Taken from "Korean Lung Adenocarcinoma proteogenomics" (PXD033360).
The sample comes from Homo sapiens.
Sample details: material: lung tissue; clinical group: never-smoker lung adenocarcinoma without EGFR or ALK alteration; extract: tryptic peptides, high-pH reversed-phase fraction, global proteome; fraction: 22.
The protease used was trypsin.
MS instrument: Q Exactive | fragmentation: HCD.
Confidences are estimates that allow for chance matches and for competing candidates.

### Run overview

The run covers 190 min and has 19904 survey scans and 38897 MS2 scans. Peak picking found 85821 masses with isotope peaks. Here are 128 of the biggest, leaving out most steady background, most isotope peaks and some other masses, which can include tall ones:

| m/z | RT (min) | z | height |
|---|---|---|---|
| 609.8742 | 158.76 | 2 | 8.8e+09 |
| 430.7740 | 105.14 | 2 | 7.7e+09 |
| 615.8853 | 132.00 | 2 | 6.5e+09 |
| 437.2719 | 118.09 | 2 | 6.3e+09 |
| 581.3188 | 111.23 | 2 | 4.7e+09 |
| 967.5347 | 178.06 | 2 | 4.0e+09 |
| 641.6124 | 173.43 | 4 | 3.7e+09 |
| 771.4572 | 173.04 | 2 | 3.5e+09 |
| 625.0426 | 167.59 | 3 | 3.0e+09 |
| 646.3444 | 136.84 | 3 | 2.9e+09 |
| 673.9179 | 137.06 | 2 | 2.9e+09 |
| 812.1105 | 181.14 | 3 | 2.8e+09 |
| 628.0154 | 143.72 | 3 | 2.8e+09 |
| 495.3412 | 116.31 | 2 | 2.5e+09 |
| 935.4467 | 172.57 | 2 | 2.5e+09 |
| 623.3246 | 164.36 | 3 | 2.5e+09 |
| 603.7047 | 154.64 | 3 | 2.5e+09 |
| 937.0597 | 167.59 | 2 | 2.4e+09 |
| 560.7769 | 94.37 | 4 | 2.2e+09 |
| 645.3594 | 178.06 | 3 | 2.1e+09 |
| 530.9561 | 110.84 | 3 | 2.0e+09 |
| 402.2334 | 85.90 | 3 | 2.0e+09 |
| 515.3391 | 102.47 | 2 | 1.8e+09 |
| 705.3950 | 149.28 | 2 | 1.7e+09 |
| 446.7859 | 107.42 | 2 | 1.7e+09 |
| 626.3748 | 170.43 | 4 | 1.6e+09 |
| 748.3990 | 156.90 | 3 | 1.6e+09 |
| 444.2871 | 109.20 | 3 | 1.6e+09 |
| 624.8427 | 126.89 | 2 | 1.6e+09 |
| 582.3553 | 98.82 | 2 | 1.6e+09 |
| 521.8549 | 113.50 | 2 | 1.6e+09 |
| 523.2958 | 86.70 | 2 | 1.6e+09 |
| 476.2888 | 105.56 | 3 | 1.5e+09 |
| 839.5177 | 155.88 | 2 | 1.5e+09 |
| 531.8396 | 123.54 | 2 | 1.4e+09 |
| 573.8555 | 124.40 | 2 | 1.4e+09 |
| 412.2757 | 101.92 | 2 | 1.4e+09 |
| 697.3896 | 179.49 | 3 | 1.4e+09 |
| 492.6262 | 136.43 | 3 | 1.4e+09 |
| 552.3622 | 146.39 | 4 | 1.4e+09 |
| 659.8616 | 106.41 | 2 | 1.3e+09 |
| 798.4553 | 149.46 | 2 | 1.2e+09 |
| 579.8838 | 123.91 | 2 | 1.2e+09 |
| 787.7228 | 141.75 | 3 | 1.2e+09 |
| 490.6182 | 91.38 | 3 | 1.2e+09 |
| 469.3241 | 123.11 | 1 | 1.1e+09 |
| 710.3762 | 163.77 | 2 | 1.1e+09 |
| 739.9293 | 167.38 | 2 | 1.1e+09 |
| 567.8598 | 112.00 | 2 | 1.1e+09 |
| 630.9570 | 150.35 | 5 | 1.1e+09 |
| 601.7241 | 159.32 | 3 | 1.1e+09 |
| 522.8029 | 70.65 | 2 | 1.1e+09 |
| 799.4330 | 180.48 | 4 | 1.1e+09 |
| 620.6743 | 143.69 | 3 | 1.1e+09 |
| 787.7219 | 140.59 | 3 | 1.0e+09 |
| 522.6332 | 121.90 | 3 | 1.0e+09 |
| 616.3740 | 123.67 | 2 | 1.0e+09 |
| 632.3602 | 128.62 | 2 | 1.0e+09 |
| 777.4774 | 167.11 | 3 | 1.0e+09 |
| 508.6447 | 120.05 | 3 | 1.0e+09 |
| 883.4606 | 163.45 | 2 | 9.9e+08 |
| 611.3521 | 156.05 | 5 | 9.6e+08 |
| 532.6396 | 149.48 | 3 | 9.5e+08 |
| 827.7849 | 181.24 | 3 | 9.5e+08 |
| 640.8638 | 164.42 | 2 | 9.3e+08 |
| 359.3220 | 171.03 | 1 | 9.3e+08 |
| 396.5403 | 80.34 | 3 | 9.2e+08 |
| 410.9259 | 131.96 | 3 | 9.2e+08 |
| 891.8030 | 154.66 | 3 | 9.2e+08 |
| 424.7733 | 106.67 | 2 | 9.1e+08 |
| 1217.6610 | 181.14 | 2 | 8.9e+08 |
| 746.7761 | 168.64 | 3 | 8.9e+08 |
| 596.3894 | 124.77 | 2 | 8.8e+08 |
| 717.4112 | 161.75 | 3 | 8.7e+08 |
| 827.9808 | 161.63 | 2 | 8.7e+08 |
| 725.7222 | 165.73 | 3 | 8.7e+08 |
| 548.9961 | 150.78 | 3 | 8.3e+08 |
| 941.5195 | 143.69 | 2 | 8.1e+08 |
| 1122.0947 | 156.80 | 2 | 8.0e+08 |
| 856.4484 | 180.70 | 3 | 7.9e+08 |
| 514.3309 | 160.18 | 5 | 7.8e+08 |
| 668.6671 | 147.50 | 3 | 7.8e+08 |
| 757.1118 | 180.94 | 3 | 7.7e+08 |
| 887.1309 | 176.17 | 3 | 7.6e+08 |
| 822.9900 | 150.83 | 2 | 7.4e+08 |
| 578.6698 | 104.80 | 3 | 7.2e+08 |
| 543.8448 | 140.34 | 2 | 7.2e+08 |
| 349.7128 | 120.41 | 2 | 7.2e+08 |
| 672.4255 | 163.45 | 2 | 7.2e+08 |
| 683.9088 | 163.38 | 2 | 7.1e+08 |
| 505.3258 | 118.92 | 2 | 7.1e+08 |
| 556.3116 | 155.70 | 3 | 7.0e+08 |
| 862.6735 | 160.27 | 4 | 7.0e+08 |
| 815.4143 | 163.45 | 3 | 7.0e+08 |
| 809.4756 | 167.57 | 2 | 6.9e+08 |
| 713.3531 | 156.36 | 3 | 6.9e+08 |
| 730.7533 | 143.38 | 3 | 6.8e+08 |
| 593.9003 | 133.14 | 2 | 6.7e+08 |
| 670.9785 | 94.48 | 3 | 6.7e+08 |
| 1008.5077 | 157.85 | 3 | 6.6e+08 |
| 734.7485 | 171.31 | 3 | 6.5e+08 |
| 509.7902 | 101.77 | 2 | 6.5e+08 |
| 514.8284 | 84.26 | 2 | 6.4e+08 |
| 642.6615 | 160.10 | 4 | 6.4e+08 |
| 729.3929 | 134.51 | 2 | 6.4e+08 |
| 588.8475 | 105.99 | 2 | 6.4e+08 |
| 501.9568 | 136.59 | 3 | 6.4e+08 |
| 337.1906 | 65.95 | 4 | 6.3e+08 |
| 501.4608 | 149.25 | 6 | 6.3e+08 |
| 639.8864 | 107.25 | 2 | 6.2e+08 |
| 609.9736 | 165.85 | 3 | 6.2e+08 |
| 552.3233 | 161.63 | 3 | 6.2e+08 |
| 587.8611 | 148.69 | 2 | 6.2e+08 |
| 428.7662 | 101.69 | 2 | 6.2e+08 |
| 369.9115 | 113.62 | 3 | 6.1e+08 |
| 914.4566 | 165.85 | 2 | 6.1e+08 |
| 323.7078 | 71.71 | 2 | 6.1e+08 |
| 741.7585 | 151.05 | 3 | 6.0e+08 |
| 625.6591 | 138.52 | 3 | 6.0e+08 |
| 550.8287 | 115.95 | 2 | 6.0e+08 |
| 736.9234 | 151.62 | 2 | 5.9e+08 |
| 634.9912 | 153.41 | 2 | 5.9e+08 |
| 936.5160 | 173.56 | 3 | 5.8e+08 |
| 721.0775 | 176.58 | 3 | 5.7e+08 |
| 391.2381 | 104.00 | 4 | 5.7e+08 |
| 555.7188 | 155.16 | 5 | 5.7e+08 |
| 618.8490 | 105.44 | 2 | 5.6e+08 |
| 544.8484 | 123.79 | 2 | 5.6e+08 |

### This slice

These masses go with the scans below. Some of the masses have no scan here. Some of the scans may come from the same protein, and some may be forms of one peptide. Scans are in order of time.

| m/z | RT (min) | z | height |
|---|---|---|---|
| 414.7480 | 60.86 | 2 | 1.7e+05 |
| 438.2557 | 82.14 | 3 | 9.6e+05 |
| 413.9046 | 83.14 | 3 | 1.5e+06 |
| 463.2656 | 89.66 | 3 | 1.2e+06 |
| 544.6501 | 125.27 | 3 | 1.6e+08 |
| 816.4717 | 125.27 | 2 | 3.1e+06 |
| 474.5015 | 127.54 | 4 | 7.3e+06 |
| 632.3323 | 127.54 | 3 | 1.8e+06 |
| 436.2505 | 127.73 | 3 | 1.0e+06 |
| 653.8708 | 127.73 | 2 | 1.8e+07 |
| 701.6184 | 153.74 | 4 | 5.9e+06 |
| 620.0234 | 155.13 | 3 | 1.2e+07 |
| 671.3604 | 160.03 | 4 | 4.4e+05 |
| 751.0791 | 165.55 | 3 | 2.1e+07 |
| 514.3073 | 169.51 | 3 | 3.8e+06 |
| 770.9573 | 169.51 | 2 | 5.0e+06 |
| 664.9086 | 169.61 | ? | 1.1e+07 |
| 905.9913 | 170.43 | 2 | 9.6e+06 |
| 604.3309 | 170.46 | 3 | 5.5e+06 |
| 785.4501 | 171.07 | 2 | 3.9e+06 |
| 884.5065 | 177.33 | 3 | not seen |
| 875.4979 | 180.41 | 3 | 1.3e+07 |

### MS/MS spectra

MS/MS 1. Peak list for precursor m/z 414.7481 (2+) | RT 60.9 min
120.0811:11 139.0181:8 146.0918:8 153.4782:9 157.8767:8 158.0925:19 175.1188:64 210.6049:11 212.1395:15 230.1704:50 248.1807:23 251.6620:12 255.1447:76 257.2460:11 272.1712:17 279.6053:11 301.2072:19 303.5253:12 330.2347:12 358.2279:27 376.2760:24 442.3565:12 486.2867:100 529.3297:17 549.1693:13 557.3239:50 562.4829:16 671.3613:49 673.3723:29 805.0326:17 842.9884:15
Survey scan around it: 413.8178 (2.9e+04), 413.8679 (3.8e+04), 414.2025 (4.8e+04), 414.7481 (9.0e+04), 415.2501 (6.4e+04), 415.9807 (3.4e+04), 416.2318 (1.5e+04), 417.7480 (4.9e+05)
Annotated peaks: 158.09 y1-NH3, 175.12 y1, 230.17 cleaved tag, 255.14 y2-NH3, 272.17 y2, 301.21 b1, 330.23 a2, 358.23 b2, 486.29 b4, 529.33 a5, 557.32 b5
Best match: (tmt)-AGAGAPR, medium

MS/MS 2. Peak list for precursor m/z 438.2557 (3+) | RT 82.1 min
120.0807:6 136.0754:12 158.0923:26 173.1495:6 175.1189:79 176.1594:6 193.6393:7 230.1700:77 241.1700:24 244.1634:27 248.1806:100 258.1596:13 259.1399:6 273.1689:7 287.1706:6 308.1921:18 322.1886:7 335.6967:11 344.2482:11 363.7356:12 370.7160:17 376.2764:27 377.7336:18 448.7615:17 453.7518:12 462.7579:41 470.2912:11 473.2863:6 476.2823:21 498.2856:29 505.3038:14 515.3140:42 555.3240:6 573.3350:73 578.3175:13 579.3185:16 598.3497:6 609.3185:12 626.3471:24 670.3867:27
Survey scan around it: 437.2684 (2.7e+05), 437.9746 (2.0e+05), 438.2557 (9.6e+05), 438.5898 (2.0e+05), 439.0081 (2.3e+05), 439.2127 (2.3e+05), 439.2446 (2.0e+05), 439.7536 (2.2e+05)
Annotated peaks: 158.09 y1-NH3, 175.12 y1, 193.64 b1²⁺, 230.17 cleaved tag, 258.16 b2²⁺, 259.14 y2-NH3, 287.17 y5²⁺, 322.19 b3²⁺, 335.70 y6²⁺, 370.72 b4²⁺, 453.75 b6-H2O²⁺, 462.76 b6²⁺, 476.28 y4, 498.29 b2-NH3, 515.31 b2, 555.32 y5-H2O, 573.34 y5, 626.35 b3-NH3, 670.39 y6
Best match: (tmt)-REQPPSLTR, high

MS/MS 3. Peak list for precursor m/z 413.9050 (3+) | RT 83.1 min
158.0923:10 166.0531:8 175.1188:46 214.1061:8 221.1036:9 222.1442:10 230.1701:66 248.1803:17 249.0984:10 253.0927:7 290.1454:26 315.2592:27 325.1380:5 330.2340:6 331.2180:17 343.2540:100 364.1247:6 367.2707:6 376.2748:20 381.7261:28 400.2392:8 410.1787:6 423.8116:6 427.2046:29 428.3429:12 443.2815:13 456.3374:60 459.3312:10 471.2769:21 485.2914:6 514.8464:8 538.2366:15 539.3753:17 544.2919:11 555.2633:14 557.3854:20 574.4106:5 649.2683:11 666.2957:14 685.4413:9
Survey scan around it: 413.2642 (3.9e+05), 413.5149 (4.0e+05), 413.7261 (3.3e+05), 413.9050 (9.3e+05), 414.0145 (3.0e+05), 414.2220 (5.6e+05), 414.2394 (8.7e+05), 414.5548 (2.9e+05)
Annotated peaks: 158.09 y1-NH3, 175.12 y1, 214.11 y3²⁺, 230.17 cleaved tag, 253.09 int. HD, 290.15 y2, 315.26 a1, 343.25 b1, 410.18 y3-NH3, 427.20 y3, 428.34 a2, 456.34 b2, 538.24 y4-NH3, 539.38 b3-H2O, 555.26 y4, 557.39 b3, 666.30 y5-NH3, 685.44 b4
Best match: (tmt)-LITQQHDR, high

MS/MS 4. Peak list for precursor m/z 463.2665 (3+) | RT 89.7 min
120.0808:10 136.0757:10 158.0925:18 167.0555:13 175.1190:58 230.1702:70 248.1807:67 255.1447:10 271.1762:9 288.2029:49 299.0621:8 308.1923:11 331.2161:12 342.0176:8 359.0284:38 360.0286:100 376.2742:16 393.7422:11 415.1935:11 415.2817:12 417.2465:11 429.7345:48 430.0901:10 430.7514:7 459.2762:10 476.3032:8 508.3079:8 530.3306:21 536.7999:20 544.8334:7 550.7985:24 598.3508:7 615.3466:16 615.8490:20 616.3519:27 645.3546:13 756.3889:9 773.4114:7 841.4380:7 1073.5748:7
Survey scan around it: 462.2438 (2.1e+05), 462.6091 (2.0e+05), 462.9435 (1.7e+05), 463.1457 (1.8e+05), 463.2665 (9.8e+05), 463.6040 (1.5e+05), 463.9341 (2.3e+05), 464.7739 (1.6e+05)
Annotated peaks: 158.09 y1-NH3, 175.12 y1, 230.17 cleaved tag, 271.18 y2-NH3, 288.20 y2, 308.19 b3²⁺, 331.22 b1, 417.25 y3, 429.73 b5²⁺, 459.28 b2, 530.33 y4, 550.80 b7²⁺, 598.35 b3-NH3, 645.35 y5, 756.39 y6-NH3, 773.41 y6, 841.44 b5-NH3
Best match: (tmt)-TQRQDLELR, high

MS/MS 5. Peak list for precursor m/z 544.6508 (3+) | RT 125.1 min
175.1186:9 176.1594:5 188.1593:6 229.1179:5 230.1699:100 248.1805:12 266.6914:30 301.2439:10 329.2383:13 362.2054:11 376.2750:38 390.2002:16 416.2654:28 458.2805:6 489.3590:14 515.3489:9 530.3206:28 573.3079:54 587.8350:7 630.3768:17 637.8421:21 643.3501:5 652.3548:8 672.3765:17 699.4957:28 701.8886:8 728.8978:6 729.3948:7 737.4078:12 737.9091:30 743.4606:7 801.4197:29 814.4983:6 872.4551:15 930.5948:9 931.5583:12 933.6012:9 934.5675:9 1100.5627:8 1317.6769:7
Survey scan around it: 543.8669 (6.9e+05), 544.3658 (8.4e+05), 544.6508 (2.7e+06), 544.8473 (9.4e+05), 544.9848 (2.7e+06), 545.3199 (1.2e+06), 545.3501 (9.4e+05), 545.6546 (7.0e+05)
Annotated peaks: 229.12 int. VE, 230.17 cleaved tag, 266.69 y2²⁺, 301.24 a1, 329.24 b1, 376.28 y1, 416.27 y5²⁺, 458.28 b2, 515.35 y2-NH3, 530.32 y7²⁺, 573.31 b3, 587.84 y8²⁺, 630.38 y3-NH3, 643.35 y9-H2O²⁺, 652.35 y9²⁺, 672.38 b4, 743.46 y4-NH3, 801.42 b5, 814.50 y5-NH3, 872.46 b6, 1100.56 b8
Best match: (tmt)-VEDVEALDRK(tmt), high

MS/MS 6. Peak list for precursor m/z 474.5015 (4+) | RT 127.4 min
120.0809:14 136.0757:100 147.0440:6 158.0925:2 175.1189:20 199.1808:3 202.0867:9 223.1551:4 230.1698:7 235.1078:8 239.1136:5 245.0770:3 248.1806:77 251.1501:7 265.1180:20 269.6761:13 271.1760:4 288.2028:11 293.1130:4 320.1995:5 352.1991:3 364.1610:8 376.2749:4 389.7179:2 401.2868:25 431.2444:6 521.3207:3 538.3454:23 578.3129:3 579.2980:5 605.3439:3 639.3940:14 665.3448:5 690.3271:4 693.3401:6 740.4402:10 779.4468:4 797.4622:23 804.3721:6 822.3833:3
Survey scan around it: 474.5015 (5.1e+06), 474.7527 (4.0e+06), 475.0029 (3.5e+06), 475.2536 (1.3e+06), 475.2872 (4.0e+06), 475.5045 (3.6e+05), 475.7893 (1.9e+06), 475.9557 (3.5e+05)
Annotated peaks: 120.08 imm(F), 136.08 imm(Y), 158.09 y1-NH3, 175.12 y1, 223.16 int. HL-CO, 230.17 cleaved tag, 235.11 int. FS, 239.11 int. TH, 245.08 int. ED, 251.15 int. HL, 269.68 y4²⁺, 271.18 y2-NH3, 288.20 y2, 320.20 y5²⁺, 352.20 int. THL, 401.29 y3, 521.32 y4-NH3, 538.35 y4, 639.39 y5, 740.44 y6, 779.45 y7-H2O, 797.46 y7
Best match: (tmt)-YEDFSNLGTTHLLR, high

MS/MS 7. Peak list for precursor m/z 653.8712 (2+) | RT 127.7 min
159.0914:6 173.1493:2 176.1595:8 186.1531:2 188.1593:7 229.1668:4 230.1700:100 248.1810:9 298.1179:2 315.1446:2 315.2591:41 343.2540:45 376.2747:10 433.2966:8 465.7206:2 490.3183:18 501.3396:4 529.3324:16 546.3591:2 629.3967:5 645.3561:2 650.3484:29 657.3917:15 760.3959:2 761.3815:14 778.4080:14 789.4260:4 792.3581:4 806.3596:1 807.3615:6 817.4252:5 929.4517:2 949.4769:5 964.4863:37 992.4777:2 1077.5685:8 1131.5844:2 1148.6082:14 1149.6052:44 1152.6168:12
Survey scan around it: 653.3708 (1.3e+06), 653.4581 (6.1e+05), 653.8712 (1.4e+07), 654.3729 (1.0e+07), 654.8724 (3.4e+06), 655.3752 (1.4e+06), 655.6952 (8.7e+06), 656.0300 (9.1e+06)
Annotated peaks: 159.09 imm(W), 230.17 cleaved tag, 315.14 int. WQ, 315.26 a1, 343.25 b1, 376.27 y1, 433.30 y2, 490.32 y3, 501.34 a2, 529.33 b2, 629.40 a3, 645.36 precursor-NH3²⁺, 650.35 y4, 657.39 b3, 761.38 y5-NH3, 778.41 y5, 789.43 a4, 817.43 b4, 964.49 y6
Best match: (tmt)-IWQC(cam)GGK(tmt), high

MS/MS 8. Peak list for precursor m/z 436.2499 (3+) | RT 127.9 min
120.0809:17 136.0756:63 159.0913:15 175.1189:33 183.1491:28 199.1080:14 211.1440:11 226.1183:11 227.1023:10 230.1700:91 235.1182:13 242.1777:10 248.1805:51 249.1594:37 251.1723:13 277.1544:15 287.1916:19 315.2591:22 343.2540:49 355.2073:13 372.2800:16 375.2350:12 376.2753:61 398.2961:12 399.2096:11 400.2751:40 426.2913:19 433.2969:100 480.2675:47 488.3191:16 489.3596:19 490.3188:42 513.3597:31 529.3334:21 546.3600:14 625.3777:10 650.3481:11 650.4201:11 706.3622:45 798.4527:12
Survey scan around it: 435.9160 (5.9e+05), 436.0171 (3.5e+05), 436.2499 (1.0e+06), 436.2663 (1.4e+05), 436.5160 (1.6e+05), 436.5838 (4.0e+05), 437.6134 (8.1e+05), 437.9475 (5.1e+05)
Same neutral mass as scan 7, at another charge and at about the same time. Recurring here: that scan's b1, b2, y1, y2, y3 and y4.
Annotated peaks: 159.09 imm(W), 230.17 cleaved tag, 315.26 a1, 343.25 b1, 376.28 y1, 433.30 y2, 490.32 y3, 529.33 b2, 650.35 y4
Best match: (tmt)-IWQC(cam)GGK(tmt), high

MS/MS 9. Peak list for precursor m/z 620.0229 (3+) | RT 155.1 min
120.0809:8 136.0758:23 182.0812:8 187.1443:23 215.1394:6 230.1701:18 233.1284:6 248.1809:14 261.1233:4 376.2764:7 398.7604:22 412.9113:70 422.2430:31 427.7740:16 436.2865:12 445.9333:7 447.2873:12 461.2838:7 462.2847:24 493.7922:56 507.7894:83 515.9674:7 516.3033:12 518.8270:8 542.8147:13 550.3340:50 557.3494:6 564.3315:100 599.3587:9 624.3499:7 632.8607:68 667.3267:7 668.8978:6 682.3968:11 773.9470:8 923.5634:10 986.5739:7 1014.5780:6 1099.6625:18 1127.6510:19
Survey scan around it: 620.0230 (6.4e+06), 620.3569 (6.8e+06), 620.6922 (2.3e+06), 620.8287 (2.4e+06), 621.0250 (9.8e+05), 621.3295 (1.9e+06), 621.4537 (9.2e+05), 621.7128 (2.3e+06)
Annotated peaks: 136.08 imm(Y), 182.08 y1, 187.14 int. TL-CO, 215.14 int. TL, 230.17 cleaved tag, 427.77 b5²⁺, 507.79 b6²⁺, 564.33 b7²⁺, 624.35 b8-NH3²⁺, 632.86 b8²⁺, 682.40 b9²⁺, 773.95 b11-NH3²⁺, 986.57 a6, 1014.58 b6, 1099.66 a7, 1127.65 b7
Best match: (tmt)-RQLLNC(cam)LHVVTLY, high

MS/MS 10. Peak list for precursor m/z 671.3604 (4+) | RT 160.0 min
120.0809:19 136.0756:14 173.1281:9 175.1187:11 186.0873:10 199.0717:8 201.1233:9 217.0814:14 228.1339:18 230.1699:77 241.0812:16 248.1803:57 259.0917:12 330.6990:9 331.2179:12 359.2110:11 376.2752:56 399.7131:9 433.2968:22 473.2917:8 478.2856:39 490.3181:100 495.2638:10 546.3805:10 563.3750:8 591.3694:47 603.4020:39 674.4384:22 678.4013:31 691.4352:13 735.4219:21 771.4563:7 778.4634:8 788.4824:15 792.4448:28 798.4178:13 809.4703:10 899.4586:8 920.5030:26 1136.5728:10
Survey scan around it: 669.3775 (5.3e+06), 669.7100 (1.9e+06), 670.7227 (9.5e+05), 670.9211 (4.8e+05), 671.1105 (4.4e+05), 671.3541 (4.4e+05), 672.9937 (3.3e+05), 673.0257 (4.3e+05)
Annotated peaks: no assignments
Best match: none found

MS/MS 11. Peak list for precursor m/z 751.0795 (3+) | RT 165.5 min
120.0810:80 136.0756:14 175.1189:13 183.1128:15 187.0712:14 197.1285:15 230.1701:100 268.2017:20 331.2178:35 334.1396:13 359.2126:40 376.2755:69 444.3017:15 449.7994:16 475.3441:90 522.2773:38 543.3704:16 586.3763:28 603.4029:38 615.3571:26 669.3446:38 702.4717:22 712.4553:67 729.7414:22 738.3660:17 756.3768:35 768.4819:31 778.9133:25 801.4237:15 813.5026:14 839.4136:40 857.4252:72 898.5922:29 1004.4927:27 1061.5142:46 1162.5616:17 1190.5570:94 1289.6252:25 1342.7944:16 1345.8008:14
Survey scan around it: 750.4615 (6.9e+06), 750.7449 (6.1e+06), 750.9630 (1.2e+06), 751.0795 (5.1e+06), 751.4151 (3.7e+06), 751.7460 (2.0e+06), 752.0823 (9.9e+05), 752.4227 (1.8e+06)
Annotated peaks: 120.08 imm(F), 136.08 imm(Y), 187.07 int. GE, 230.17 cleaved tag, 331.22 a1, 334.14 int. FGE, 359.21 b1, 376.28 y1, 475.34 y2, 522.28 b2, 586.38 y3-NH3, 603.40 y3, 615.36 y9-H2O²⁺, 669.34 b3, 702.47 y4, 729.74 precursor-CH4SO³⁺, 738.37 b4-H2O, 756.38 b4, 839.41 b5-H2O, 857.43 b5, 898.59 y6-CH4SO, 1004.49 b6, 1061.51 b7, 1162.56 a8, 1190.56 b8, 1289.63 b9
Best match: (tmt)-EYFSTFGEVLM(ox)VQVK(tmt), fairly high

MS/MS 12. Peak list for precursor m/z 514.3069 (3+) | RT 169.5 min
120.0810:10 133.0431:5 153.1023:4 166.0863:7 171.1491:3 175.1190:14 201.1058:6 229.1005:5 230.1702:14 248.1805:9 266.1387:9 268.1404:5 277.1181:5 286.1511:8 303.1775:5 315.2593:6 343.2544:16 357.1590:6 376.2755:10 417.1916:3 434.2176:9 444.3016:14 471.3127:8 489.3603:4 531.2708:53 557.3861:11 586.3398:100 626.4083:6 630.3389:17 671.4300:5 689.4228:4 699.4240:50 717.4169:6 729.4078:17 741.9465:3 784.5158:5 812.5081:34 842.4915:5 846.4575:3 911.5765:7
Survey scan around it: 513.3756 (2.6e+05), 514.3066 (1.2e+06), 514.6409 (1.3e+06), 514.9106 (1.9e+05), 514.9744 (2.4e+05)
Annotated peaks: 175.12 y1, 201.11 int. PM-CO, 229.10 int. PM, 230.17 cleaved tag, 266.14 y4²⁺, 286.15 y2-NH3, 303.18 y2, 315.26 a1, 343.25 b1, 357.16 int. PMQ, 417.19 y3-NH3, 434.22 y3, 471.31 b2, 531.27 y4, 586.34 b3, 630.34 y5, 671.43 a4, 699.42 b4, 729.41 y6, 784.52 a5, 812.51 b5, 842.49 y7, 911.58 b6
Best match: (tmt)-LQDLLVVPMQR, high

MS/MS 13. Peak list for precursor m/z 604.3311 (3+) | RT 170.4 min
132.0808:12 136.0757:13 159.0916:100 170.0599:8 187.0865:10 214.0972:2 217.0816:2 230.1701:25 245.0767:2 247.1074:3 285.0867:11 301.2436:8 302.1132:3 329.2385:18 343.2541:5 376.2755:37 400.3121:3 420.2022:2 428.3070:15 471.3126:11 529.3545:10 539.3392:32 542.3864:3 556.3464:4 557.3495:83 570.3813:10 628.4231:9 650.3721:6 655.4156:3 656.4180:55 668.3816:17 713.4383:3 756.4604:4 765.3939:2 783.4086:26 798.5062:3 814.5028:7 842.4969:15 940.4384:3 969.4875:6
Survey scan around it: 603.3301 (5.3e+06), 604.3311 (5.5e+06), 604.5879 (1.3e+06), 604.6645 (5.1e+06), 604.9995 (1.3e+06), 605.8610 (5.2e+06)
Annotated peaks: 136.08 imm(Y), 159.09 imm(W), 217.08 int. DE-CO, 230.17 cleaved tag, 245.08 int. DE, 301.24 a1, 302.11 int. WD, 329.24 b1, 376.28 y1, 400.31 a2, 428.31 b2, 529.35 a3, 539.34 y2, 557.35 b3, 628.42 a4, 650.37 y3-H2O, 656.42 b4, 668.38 y3, 765.39 y4-H2O, 783.41 y4, 814.50 a5, 842.50 b5, 969.49 y5
Best match: (tmt)-VVEVWWDEYK(tmt), high

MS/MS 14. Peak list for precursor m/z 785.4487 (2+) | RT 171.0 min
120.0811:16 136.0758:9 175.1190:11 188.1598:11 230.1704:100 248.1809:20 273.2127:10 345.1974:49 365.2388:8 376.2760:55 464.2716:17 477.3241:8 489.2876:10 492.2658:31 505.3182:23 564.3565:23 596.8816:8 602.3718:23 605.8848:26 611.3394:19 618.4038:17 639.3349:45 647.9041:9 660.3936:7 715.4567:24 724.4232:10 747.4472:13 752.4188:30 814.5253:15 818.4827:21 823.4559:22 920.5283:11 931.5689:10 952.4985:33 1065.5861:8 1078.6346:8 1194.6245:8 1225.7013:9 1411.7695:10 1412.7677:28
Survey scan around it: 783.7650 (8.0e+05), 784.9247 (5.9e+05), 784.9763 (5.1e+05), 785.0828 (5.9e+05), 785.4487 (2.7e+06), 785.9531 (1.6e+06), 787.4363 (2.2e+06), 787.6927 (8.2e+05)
Annotated peaks: 120.08 imm(F), 230.17 cleaved tag, 345.20 b1, 376.28 y1, 464.27 a2, 492.27 b2, 505.32 y2, 611.34 a3, 618.40 y3, 639.33 b3, 724.42 a4, 747.45 y4, 752.42 b4, 818.48 y5, 823.46 b5, 931.57 y6, 952.50 b6, 1065.59 b7, 1078.63 y7, 1194.62 b8, 1225.70 y8
Best match: (tmt)-DFFLAELEK(tmt), high

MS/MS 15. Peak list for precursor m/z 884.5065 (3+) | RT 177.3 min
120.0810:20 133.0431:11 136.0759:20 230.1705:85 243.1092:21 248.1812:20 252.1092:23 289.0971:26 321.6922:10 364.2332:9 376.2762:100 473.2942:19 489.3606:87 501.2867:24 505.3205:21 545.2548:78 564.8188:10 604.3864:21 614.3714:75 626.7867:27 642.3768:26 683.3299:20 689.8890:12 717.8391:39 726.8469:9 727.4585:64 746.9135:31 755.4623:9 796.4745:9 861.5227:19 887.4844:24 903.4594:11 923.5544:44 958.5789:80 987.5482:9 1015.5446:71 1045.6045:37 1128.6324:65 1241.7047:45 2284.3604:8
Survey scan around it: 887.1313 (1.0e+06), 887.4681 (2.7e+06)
Annotated peaks: 133.04 imm(C(cam)), 230.17 cleaved tag, 252.11 int. HN, 289.10 int. C(cam)Q, 364.23 int. LLH, 376.28 y1, 473.29 a3, 489.36 y2, 501.29 b3, 604.39 y3, 614.37 b4, 689.89 b10²⁺, 727.46 b5, 746.91 b11²⁺, 861.52 y6, 887.48 b6, 958.58 y7, 987.55 a7, 1015.54 b7, 1045.60 y8, 1128.63 b8, 1241.70 b9
Best match: (tmt)-DGVLLC(cam)QLLHNLSPGSIDLK(tmt) selected as M+1, high

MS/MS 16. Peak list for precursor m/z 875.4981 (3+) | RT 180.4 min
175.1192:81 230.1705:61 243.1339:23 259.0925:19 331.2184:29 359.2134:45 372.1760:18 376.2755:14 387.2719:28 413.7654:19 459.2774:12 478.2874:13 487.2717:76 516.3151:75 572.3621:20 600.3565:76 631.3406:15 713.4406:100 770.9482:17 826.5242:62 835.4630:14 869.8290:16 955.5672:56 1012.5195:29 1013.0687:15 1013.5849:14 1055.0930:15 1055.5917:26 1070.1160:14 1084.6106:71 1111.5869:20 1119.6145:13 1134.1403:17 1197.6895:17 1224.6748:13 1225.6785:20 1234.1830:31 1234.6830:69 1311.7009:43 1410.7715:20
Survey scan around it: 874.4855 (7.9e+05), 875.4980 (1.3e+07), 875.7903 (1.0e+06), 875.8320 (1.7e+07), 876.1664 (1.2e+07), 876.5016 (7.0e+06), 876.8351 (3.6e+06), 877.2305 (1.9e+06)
Annotated peaks: 175.12 y1, 230.17 cleaved tag, 243.13 int. LE, 259.09 int. EE, 331.22 a1, 359.21 b1, 372.18 int. LEE, 387.27 y3, 459.28 a2, 487.27 b2, 516.32 y4, 572.36 a3, 600.36 b3, 631.34 y5, 713.44 b4, 770.95 y13²⁺, 826.52 b5, 835.46 y14²⁺, 869.83 precursor-NH3³⁺, 955.57 b6, 1012.52 y8-NH3, 1013.07 y17²⁺, 1055.09 b16²⁺, 1055.59 b16²⁺+i, 1084.61 b7, 1111.59 y9-NH3, 1119.61 b17²⁺, 1197.69 b8, 1224.67 y10-NH3, 1311.70 y11-NH3, 1410.77 y12-NH3
Best match: (tmt)-EQLLLEELVSLVNQRDELVR, high

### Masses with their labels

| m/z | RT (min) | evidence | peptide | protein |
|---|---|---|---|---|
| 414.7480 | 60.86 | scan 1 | (tmt)-AGAGAPR (uncertain) | EHBP1L1 (or a close relative), if the peptide is right |
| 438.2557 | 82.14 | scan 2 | (tmt)-REQPPSLTR | F12 |
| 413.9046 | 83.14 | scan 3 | (tmt)-LITQQHDR | GCC1 |
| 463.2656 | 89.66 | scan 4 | (tmt)-TQRQDLELR | GCC1 |
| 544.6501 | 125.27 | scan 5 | (tmt)-VEDVEALDRK(tmt) | PYGB |
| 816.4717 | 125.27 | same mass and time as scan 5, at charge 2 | (tmt)-VEDVEALDRK(tmt) | PYGB |
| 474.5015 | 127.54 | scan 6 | (tmt)-YEDFSNLGTTHLLR | UQCRC2 |
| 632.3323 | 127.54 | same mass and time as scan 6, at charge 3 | (tmt)-YEDFSNLGTTHLLR | UQCRC2 |
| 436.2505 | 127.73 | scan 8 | (tmt)-IWQC(cam)GGK(tmt) | GALNT7 |
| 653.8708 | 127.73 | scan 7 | (tmt)-IWQC(cam)GGK(tmt) | GALNT7 |
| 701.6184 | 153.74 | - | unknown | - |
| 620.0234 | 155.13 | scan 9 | (tmt)-RQLLNC(cam)LHVVTLY | PYGB |
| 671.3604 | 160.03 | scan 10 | unknown | - |
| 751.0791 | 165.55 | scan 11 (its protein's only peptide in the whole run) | (tmt)-EYFSTFGEVLM(ox)VQVK(tmt) | TARDBP (rests on one peptide) |
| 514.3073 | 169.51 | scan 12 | (tmt)-LQDLLVVPMQR | VAV2 |
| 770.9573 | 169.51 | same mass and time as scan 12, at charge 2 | (tmt)-LQDLLVVPMQR | VAV2 |
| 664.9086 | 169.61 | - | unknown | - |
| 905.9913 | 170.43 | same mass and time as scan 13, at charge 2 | (tmt)-VVEVWWDEYK(tmt) | GALNT7 |
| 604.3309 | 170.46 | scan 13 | (tmt)-VVEVWWDEYK(tmt) | GALNT7 |
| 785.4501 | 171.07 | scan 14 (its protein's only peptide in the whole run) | (tmt)-DFFLAELEK(tmt) | KALRN (rests on one peptide) |
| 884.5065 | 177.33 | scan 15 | (tmt)-DGVLLC(cam)QLLHNLSPGSIDLK(tmt) selected as M+1 | VAV2 |
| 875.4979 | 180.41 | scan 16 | (tmt)-EQLLLEELVSLVNQRDELVR | EHBP1L1 |

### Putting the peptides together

- Scans 3 and 4: 2 peptides of GRIP and coiled-coil domain-containing protein 1 (GCC1, Q96CN9). These scans cover residues 229-236 and 259-267 of its 775 residues.
- Scans 5 and 9: 2 peptides of Glycogen phosphorylase, brain form (PYGB, P11216). These scans cover residues 576-588 and 716-725 of its 843 residues.
- Scans 7, 8 and 13: 2 peptides of N-acetylgalactosaminyltransferase 7 (GALNT7, Q86SF2). These scans cover residues 423-429 and 468-477 of its 657 residues.
- Scans 12 and 15: 2 peptides of Guanine nucleotide exchange factor VAV2 (VAV2, P52735). These scans cover residues 39-58 and 325-335 of its 878 residues.